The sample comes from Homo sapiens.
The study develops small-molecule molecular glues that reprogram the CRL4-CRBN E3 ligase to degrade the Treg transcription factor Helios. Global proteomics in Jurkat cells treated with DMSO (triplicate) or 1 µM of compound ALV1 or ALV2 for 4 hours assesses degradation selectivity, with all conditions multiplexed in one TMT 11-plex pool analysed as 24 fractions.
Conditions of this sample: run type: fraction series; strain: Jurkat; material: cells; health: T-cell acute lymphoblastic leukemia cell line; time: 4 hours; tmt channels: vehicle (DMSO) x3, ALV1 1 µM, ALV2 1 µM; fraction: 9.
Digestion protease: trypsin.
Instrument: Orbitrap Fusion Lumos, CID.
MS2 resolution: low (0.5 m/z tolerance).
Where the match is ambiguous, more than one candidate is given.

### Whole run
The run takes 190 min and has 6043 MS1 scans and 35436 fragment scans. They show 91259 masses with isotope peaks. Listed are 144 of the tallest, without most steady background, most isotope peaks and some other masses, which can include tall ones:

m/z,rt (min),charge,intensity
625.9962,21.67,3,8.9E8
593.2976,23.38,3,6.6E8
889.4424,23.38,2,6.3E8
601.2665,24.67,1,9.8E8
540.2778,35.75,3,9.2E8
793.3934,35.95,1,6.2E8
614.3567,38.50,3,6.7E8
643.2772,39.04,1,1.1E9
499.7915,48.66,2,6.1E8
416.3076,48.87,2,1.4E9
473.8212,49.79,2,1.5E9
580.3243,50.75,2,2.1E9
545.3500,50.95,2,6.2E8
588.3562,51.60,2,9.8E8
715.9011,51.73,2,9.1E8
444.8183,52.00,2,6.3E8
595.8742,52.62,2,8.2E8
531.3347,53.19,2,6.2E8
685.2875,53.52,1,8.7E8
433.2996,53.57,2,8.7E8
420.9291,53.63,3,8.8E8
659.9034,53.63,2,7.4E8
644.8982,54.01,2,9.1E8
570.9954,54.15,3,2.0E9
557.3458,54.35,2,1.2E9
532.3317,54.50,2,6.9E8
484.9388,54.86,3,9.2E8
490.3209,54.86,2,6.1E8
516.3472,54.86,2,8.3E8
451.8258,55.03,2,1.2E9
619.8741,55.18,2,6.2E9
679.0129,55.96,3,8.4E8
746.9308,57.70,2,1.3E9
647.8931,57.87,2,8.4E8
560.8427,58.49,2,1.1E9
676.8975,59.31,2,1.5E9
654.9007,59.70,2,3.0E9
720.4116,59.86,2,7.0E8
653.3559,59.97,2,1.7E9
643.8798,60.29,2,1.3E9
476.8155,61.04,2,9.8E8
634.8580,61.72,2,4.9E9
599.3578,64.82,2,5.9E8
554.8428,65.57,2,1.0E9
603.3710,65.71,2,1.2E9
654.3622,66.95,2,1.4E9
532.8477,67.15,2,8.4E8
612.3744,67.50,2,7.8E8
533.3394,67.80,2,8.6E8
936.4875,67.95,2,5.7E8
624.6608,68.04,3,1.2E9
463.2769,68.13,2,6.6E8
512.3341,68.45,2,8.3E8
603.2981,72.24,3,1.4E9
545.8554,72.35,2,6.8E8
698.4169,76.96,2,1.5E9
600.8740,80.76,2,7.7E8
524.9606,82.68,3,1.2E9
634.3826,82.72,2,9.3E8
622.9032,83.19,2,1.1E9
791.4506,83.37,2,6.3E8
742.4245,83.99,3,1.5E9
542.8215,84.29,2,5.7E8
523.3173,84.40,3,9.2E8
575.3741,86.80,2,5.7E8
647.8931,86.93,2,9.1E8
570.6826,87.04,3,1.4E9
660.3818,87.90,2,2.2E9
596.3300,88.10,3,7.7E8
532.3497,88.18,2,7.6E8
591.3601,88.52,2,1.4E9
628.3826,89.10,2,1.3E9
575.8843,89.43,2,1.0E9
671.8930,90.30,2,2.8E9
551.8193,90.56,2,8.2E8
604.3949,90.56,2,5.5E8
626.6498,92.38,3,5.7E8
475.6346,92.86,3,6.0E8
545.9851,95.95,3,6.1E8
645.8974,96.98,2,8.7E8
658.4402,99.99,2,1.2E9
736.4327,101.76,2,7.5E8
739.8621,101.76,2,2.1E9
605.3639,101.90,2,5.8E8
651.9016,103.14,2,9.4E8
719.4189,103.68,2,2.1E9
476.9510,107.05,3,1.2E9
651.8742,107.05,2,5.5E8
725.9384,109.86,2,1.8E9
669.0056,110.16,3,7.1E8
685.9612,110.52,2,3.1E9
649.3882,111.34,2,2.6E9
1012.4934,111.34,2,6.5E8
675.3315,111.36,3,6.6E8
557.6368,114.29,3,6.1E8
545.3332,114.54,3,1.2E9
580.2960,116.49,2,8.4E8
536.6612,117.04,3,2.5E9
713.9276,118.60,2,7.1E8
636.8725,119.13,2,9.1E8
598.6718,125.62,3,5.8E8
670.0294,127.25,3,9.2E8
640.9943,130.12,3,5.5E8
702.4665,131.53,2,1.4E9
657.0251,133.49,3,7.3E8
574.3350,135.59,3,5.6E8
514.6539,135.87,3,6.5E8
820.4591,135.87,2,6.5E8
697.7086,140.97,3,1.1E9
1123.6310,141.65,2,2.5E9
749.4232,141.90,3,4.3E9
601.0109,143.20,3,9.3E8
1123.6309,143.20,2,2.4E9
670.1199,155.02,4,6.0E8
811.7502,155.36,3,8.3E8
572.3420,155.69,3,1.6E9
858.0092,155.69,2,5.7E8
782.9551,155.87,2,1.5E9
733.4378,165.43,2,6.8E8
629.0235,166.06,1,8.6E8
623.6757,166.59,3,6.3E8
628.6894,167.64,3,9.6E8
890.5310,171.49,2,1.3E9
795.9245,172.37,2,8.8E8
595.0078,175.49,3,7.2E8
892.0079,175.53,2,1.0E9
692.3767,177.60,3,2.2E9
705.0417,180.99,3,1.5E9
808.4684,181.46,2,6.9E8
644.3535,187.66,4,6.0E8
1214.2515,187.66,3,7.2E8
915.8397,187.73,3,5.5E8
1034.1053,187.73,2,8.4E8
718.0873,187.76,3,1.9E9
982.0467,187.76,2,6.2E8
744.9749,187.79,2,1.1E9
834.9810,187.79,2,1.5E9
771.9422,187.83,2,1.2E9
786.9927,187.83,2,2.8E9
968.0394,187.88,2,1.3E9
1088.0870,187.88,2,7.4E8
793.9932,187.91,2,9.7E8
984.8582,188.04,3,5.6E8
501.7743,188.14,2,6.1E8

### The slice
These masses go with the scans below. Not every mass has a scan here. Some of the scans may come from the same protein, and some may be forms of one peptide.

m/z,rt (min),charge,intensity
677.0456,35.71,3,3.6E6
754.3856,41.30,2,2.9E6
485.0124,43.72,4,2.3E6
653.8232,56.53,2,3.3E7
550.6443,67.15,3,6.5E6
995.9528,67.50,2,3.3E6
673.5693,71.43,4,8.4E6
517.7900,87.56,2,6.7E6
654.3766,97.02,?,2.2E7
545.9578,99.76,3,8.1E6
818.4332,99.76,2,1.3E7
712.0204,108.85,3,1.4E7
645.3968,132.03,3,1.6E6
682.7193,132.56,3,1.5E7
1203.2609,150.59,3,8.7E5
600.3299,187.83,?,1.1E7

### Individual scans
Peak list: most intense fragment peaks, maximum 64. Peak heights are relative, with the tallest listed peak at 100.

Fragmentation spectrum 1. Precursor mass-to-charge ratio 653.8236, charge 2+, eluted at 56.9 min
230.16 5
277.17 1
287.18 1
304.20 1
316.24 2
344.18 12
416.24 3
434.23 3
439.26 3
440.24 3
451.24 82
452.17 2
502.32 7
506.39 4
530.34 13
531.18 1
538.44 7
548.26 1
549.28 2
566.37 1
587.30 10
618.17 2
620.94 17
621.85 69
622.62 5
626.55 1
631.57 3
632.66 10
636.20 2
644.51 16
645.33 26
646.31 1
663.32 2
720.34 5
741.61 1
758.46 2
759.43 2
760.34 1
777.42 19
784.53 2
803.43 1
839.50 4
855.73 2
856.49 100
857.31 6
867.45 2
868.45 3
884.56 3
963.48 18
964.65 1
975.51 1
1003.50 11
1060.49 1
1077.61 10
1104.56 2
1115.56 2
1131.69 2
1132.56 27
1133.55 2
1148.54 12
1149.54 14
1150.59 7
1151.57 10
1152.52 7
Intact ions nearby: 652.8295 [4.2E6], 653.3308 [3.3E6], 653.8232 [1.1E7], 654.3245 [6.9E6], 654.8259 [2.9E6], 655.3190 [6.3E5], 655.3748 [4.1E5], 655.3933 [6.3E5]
Fragment ions: 304.20 = y2+; 451.24 = y3+; 663.32 = y5+; 720.34 = y6+; 777.42 = y7+; 963.48 = y8+; 344.18 = b1+; 530.34 = b2+; 587.30 = b3+; 644.51 = b4+; 856.49 = b6+; 1003.50 = b7+; 1132.56 = b8+; 434.23 = y3-NH3+; 549.28 = y4-NH3+; 759.43 = y7-H2O+; 839.50 = b6-NH3+; 316.24 = a1+; 502.32 = a2+; 1104.56 = a8+; 452.17 = y3+ iso1; 531.18 = b2+ iso1; 857.31 = b6+ iso1; 964.65 = y8+ iso1; 1133.55 = b8+ iso1
Call: [TMT6plex]-NWGGPDFER (0.99)
Source protein: Coiled-coil domain-containing protein 9 (CCDC9, Q9Y3X0)

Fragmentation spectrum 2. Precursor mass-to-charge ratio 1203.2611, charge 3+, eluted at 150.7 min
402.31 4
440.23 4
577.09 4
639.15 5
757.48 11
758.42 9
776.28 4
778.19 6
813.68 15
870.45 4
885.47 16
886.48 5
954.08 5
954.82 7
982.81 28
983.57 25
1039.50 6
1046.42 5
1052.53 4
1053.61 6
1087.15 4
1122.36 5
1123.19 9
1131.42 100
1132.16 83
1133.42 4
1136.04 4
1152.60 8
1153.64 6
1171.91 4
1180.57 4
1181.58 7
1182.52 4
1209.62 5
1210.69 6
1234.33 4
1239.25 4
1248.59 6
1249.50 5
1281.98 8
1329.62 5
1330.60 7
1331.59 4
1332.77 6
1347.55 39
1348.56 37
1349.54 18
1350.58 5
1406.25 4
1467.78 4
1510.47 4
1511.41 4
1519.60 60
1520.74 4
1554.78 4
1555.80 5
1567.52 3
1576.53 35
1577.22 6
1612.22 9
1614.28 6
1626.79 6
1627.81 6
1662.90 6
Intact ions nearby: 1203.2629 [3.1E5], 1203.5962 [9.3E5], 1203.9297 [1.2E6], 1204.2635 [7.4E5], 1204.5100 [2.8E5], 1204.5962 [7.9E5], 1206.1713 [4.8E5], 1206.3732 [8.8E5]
Fragment ions: 402.31 = y3+; 757.48 = y8+; 885.47 = y9+; 1152.60 = y12+; 1209.62 = y13+; 1467.78 = y16+; 1554.78 = y17+; 813.68 = y18++; 954.08 = y21++; 982.81 = y22++; 1131.42 = y25++; 1180.57 = y26++; 1281.98 = y28++; 1046.42 = b10+; 1133.42 = b11+; 1248.59 = b12+; 1347.55 = b13+; 440.23 = b5-H2O+; 1329.62 = b13-H2O+; 1330.60 = b13-NH3+; 1626.79 = b16-H2O+; 886.48 = y9+ iso1; 1153.64 = y12+ iso1; 1249.50 = b12+ iso1; 1331.59 = b13-NH3+ iso1; 1348.56 = b13+ iso1; 1555.80 = y17+ iso1; 1627.81 = b16-H2O+ iso1
Call: [Acetyl]-AATTANPEM[Oxidation]TSDVPSLGPAIASGNSGPGIQGGGAIVQR (0.90)
Source protein: Aryl hydrocarbon receptor nuclear translocator (ARNT, P27540)

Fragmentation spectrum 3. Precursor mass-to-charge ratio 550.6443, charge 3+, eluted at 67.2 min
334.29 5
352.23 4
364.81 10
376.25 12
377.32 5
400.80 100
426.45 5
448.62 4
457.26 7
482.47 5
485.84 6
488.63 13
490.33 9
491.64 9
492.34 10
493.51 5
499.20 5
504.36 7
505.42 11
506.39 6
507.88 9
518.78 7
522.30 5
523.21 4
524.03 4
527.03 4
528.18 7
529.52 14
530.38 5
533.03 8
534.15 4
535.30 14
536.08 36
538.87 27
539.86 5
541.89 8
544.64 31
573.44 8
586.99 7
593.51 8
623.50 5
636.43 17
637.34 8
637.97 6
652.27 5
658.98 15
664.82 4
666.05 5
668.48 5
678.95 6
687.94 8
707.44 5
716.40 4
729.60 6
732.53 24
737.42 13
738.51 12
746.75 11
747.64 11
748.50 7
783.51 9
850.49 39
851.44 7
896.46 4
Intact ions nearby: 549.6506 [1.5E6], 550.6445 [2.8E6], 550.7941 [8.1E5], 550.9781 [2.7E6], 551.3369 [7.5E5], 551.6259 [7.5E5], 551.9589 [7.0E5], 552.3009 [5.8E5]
Fragment ions: 535.30 = y5+; 636.43 = y6+; 737.42 = y7+; 850.49 = y8+; 400.80 = b4++; 507.88 = b6++; 586.99 = b8++; 687.94 = b10++; 668.48 = b3-NH3+; 783.51 = b4-NH3+; 544.64 = p-H2O+++; 851.44 = y8+ iso1
Call: [TMT6plex]-RLWDLTTGTTTR (0.99)
Source protein: Small ribosomal subunit protein RACK1 (RACK1, P63244)

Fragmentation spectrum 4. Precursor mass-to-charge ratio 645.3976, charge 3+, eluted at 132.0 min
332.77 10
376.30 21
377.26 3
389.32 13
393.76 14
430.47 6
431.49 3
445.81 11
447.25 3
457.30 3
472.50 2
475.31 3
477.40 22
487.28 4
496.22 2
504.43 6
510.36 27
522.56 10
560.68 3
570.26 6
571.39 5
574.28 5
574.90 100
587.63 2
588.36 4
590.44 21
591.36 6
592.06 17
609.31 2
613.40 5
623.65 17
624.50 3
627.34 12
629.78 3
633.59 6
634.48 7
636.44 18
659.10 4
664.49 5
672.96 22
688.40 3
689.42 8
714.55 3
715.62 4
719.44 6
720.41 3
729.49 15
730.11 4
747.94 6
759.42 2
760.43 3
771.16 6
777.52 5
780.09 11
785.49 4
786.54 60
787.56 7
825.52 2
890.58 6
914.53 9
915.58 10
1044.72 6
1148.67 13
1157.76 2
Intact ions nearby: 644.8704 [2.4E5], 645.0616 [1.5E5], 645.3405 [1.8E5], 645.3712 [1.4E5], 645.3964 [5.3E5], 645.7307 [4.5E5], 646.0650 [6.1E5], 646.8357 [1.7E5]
Fragment ions: 376.30 = y1+; 477.40 = y2+; 590.44 = y3+; 689.42 = y4+; 786.54 = y5+; 393.76 = y5++; 915.58 = y6+; 1044.72 = y7+; 1157.76 = y8+; 664.49 = b4+; 332.77 = b4++; 777.52 = b5+; 389.32 = b5++; 890.58 = b6+; 445.81 = b6++; 510.36 = b7++; 1148.67 = b8+; 574.90 = b8++; 623.65 = b9++; 672.96 = b10++; 729.49 = b11++; 780.09 = b12++; 377.26 = y1+ iso1; 591.36 = y3+ iso1; 787.56 = y5+ iso1
Call: [TMT6plex]-LSPHLLEEPVITK[TMT6plex] (0.99)
Source protein: ATP-dependent RNA helicase TDRD9 (TDRD9, Q8NDG6)

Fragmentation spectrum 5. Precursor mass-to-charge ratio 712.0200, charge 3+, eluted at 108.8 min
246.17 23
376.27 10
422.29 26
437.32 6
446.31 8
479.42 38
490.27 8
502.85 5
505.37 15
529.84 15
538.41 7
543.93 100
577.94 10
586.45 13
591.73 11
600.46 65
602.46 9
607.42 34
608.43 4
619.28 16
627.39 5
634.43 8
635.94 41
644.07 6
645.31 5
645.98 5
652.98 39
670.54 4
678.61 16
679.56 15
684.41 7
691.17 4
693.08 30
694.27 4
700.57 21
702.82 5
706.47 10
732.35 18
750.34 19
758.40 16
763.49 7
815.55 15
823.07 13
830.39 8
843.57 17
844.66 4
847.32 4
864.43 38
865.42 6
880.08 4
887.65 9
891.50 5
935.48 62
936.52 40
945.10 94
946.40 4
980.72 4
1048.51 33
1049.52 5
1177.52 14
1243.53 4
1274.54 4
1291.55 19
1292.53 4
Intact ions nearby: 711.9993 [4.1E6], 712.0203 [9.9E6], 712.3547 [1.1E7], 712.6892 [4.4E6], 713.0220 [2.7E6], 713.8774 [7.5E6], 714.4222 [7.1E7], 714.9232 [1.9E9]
Fragment ions: 246.17 = y2+; 490.27 = y4+; 619.28 = y5+; 750.34 = y6+; 864.43 = y7+; 935.48 = y8+; 1048.51 = y9+; 1177.52 = y10+; 1291.55 = y11+; 607.42 = b3+; 706.47 = b4+; 843.57 = b5+; 422.29 = b5++; 479.42 = b6++; 543.93 = b7++; 600.46 = b8++; 635.94 = b9++; 693.08 = b10++; 758.40 = b11++; 823.07 = b12++; 887.65 = b13++; 945.10 = b14++; 980.72 = b15++; 732.35 = y6-H2O+; 847.32 = y7-NH3+; 1274.54 = y11-NH3+; 815.55 = a5+; 608.43 = b3+ iso1; 844.66 = b5+ iso1; 865.42 = y7+ iso1; 936.52 = y8+ iso1; 1049.52 = y9+ iso1; 1292.53 = y11+ iso1
Call: [TMT6plex]-LTYVHNELANMEEDAR (0.99)
Source protein: Dipeptidyl peptidase 8 (DPP8, Q6V1X1)

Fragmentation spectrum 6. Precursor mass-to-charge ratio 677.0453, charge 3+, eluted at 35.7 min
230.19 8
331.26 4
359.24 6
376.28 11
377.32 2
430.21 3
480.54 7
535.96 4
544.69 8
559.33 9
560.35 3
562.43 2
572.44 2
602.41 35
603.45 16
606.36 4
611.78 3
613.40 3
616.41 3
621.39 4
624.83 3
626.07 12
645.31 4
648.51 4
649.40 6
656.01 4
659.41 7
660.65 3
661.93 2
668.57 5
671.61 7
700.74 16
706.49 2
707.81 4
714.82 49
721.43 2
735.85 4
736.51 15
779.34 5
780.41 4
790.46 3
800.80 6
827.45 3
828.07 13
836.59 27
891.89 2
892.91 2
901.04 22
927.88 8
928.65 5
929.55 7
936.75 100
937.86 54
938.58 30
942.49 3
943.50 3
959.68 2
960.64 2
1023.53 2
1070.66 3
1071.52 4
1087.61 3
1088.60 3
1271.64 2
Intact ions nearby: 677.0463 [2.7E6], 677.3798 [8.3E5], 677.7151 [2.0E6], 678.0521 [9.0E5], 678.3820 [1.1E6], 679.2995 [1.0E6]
Fragment ions: 376.28 = y1+; 602.41 = y3+; 959.68 = y4+; 480.54 = y4++; 1087.61 = y5+; 626.07 = y6++; 735.85 = y8++; 430.21 = b2+; 559.33 = b3+; 616.41 = b4+; 779.34 = b5+; 942.49 = b6+; 714.82 = b8++; 331.26 = a1+; 377.32 = y1+ iso1; 560.35 = b3+ iso1; 603.45 = y3+ iso1
Call: [TMT6plex]-EAEGYYQK[TMT6plex]PEK[TMT6plex] (0.99)
Source protein: Transmembrane protein 131-like (TMEM131L, A2VDJ0)

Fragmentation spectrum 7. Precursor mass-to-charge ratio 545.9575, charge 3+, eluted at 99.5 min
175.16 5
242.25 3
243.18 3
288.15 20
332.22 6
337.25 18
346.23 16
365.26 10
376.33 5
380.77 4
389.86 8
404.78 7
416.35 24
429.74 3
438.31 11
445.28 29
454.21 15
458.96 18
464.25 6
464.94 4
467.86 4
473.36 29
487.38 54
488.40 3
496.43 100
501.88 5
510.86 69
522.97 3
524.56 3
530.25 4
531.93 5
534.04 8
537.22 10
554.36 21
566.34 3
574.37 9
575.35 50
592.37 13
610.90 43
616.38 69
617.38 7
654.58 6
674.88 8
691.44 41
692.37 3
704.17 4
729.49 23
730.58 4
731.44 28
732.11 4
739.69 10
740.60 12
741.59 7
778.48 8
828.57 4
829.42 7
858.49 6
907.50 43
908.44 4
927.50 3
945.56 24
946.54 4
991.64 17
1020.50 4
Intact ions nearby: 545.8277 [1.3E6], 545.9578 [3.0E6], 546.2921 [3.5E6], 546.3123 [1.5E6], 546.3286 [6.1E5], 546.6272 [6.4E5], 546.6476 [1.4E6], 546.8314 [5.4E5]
Fragment ions: 175.16 = y1+; 288.15 = y2+; 416.35 = y3+; 487.38 = y4+; 616.38 = y5+; 729.49 = y6+; 365.26 = y6++; 858.49 = y7+; 429.74 = y7++; 945.56 = y8+; 522.97 = y9++; 592.37 = b3+; 691.44 = b4+; 346.23 = b4++; 778.48 = b5+; 389.86 = b5++; 907.50 = b6+; 454.21 = b6++; 1020.50 = b7+; 510.86 = b7++; 575.35 = b8++; 610.90 = b9++; 674.88 = b10++; 731.44 = b11++; 927.50 = y8-H2O+; 574.37 = b3-H2O+; 445.28 = b6-H2O++; 501.88 = b7-H2O++; 566.34 = b8-H2O++; 473.36 = y8++ or b2-H2O+; 488.40 = y4+ iso1; 617.38 = y5+ iso1; 692.37 = b4+ iso1; 730.58 = y6+ iso1; 908.44 = b6+ iso1; 946.54 = y8+ iso1
Call: [TMT6plex]-TC[Carbamidomethyl]TVSELEAQLR (0.99)
Source protein: Golgin subfamily A member 4 (GOLGA4, Q13439)

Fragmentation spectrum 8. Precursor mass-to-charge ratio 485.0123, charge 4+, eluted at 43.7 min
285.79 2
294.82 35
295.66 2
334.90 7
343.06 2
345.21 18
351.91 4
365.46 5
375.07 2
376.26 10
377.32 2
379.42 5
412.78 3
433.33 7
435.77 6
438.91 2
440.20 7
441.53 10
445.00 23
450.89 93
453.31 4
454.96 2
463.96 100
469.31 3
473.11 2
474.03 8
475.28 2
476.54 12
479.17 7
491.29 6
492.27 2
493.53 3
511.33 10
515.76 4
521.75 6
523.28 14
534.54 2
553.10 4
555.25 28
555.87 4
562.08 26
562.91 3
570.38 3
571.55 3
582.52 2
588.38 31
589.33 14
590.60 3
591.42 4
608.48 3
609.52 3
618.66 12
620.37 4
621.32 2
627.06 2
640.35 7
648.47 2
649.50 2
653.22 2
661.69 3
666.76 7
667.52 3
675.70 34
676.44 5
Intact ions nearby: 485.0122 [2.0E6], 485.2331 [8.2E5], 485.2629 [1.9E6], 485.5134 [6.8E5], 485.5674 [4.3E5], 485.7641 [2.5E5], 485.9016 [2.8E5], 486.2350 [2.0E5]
Fragment ions: 376.26 = y1+; 491.29 = y2+; 588.38 = y3+; 294.82 = y3++; 620.37 = b3+; 562.08 = b7++; 618.66 = b8++; 675.70 = b9++; 450.89 = b9+++; 377.32 = y1+ iso1; 492.27 = y2+ iso1; 589.33 = y3+ iso1; 621.32 = b3+ iso1
Call: [TMT6plex]-QFDHLN[Deamidated]HLNPDK[TMT6plex] (0.80); else [TMT6plex]-QFDHLNHLN[Deamidated]PDK[TMT6plex] (0.10); else [TMT6plex]-Q[Deamidated]FDHLNHLNPDK[TMT6plex] (0.05)
Source protein: Nucleobindin-2 (NUCB2, P80303)

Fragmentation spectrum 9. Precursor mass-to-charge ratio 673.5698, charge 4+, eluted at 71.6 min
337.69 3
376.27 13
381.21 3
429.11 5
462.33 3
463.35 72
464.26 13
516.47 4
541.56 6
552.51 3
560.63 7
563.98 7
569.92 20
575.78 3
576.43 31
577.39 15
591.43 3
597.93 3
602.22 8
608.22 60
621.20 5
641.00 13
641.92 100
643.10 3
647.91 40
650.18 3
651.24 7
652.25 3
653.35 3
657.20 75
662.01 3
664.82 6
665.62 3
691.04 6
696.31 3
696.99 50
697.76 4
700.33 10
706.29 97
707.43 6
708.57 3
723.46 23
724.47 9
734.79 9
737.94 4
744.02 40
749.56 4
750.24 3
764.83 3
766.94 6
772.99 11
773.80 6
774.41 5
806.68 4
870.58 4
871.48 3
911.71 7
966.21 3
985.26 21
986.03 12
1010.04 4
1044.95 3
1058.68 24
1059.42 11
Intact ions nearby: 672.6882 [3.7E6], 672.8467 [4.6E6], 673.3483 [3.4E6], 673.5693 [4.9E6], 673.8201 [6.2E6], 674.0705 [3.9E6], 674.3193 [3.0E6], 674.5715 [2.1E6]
Fragment ions: 376.27 = y1+; 463.35 = y2+; 576.43 = y3+; 723.46 = y4+; 870.58 = y5+; 749.56 = y10++; 337.69 = b4++; 381.21 = b5++; 569.92 = b12+++; 608.22 = b13+++; 985.26 = b14++; 657.20 = b14+++; 1058.68 = b15++; 744.02 = b16+++; 772.99 = b17+++; 706.29 = y9++ or b15+++; 464.26 = y2+ iso1; 577.39 = y3+ iso1; 724.47 = y4+ iso1; 871.48 = y5+ iso1
Call: [TMT6plex]-GYSHSC[Carbamidomethyl]C[Carbamidomethyl]ISQHC[Carbamidomethyl]DFFISK[TMT6plex] (0.99)
Source protein: Dipeptidyl peptidase 8 (DPP8, Q6V1X1)

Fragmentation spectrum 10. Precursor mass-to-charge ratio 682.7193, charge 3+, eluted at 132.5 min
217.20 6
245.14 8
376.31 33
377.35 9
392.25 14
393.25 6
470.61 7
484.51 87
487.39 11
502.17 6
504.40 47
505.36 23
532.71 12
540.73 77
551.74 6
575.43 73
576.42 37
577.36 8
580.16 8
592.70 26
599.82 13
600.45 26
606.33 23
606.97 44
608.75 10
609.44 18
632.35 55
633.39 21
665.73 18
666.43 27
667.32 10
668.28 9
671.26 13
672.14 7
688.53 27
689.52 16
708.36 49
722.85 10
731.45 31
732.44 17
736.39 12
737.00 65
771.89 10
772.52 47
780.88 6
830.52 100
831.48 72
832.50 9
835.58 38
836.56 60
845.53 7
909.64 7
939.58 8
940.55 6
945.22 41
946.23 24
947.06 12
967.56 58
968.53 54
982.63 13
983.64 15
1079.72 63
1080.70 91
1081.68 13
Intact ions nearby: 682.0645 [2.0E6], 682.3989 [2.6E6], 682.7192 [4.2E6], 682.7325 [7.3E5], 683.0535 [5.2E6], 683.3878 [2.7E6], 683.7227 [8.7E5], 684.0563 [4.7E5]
Fragment ions: 376.31 = y1+; 504.40 = y2+; 575.43 = y3+; 688.53 = y4+; 835.58 = y5+; 982.63 = y6+; 1079.72 = y7+; 540.73 = y7++; 708.36 = y10++; 632.35 = b4+; 731.45 = b5+; 830.52 = b6+; 967.56 = b7+; 484.51 = b7++; 532.71 = b8++; 606.33 = b9++; 736.39 = b11++; 771.89 = b12++; 487.39 = y2-NH3+; 939.58 = a7+; 377.35 = y1+ iso1; 576.42 = y3+ iso1; 633.39 = b4+ iso1; 732.44 = b5+ iso1
Call: [TMT6plex]-DTADVVHPFFLAQK[TMT6plex] (0.99)
Source protein: HAUS augmin-like complex subunit 2 (HAUS2, Q9NVX0)

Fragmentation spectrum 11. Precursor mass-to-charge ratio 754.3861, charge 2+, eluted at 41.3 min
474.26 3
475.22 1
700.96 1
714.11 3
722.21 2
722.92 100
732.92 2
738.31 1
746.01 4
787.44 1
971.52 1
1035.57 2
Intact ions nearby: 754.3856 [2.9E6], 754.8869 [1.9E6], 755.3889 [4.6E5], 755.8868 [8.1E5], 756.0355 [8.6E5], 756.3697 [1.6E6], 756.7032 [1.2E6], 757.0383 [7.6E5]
Fragment ions: 474.26 = b2+; 722.21 = b4+; 475.22 = b2+ iso1
Call: [TMT6plex]-EDM[Oxidation]TPLNLSSR (0.60)
Source protein: Protein Wiz (WIZ, O95785), if the peptide is right

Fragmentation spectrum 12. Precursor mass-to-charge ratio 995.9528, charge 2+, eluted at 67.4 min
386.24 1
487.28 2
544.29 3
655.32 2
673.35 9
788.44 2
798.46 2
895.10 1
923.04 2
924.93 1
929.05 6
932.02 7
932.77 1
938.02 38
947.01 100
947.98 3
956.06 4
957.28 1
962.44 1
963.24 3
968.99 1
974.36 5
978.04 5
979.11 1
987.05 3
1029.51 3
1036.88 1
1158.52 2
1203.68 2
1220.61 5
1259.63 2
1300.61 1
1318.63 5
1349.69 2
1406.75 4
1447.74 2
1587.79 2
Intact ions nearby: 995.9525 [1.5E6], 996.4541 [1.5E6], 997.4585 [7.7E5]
Fragment ions: 386.24 = y3+; 544.29 = y5+; 673.35 = y6+; 788.44 = y7+; 1029.51 = y9+; 962.44 = b6+; 1318.63 = b9+; 1447.74 = b10+; 1220.61 = b9-H3PO4+; 1300.61 = b9-H2O+; 1349.69 = b10-H3PO4+; 947.01 = p-H3PO4++; 987.05 = p-H2O++
Call: [TMT6plex]-TSS[Phospho]FTEQLDEGTPNR (0.40); else [TMT6plex]-TS[Phospho]SFTEQLDEGTPNR (0.40); else [TMT6plex]-T[Phospho]SSFTEQLDEGTPNR (0.15)
Source protein: Golgin subfamily A member 4 (GOLGA4, Q13439)

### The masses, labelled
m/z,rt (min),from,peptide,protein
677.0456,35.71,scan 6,[TMT6plex]-EAEGYYQK[TMT6plex]PEK[TMT6plex],TMEM131L
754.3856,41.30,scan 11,[TMT6plex]-EDM[Oxidation]TPLNLSSR (uncertain),"WIZ, if the peptide is right"
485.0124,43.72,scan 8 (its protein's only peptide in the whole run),[TMT6plex]-QFDHLN[Deamidated]HLNPDK[TMT6plex] (site uncertain),NUCB2 (rests on one peptide)
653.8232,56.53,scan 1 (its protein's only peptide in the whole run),[TMT6plex]-NWGGPDFER,CCDC9 (rests on one peptide)
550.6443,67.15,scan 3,[TMT6plex]-RLWDLTTGTTTR,RACK1
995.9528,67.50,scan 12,[TMT6plex]-TSS[Phospho]FTEQLDEGTPNR (site uncertain),GOLGA4
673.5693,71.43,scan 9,[TMT6plex]-GYSHSC[Carbamidomethyl]C[Carbamidomethyl]ISQHC[Carbamidomethyl]DFFISK[TMT6plex],DPP8
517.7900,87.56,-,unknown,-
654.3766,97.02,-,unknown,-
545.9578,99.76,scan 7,[TMT6plex]-TC[Carbamidomethyl]TVSELEAQLR,GOLGA4
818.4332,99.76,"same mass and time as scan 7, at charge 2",[TMT6plex]-TC[Carbamidomethyl]TVSELEAQLR,GOLGA4
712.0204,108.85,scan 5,[TMT6plex]-LTYVHNELANMEEDAR,DPP8
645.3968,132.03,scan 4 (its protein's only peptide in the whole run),[TMT6plex]-LSPHLLEEPVITK[TMT6plex],TDRD9 (rests on one peptide)
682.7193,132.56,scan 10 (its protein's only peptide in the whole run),[TMT6plex]-DTADVVHPFFLAQK[TMT6plex],HAUS2 (rests on one peptide)
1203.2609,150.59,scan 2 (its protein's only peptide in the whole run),[Acetyl]-AATTANPEM[Oxidation]TSDVPSLGPAIASGNSGPGIQGGGAIVQR,ARNT (rests on one peptide)
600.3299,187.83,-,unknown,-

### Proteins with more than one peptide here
- Scans 5 and 9: 2 peptides of Dipeptidyl peptidase 8 (DPP8, Q6V1X1). These scans cover residues 249-264 and 570-587 of its 898 residues.
- Scans 7 and 12: 2 peptides of Golgin subfamily A member 4 (GOLGA4, Q13439). These scans cover residues 39-53 and 1268-1279 of its 2230 residues.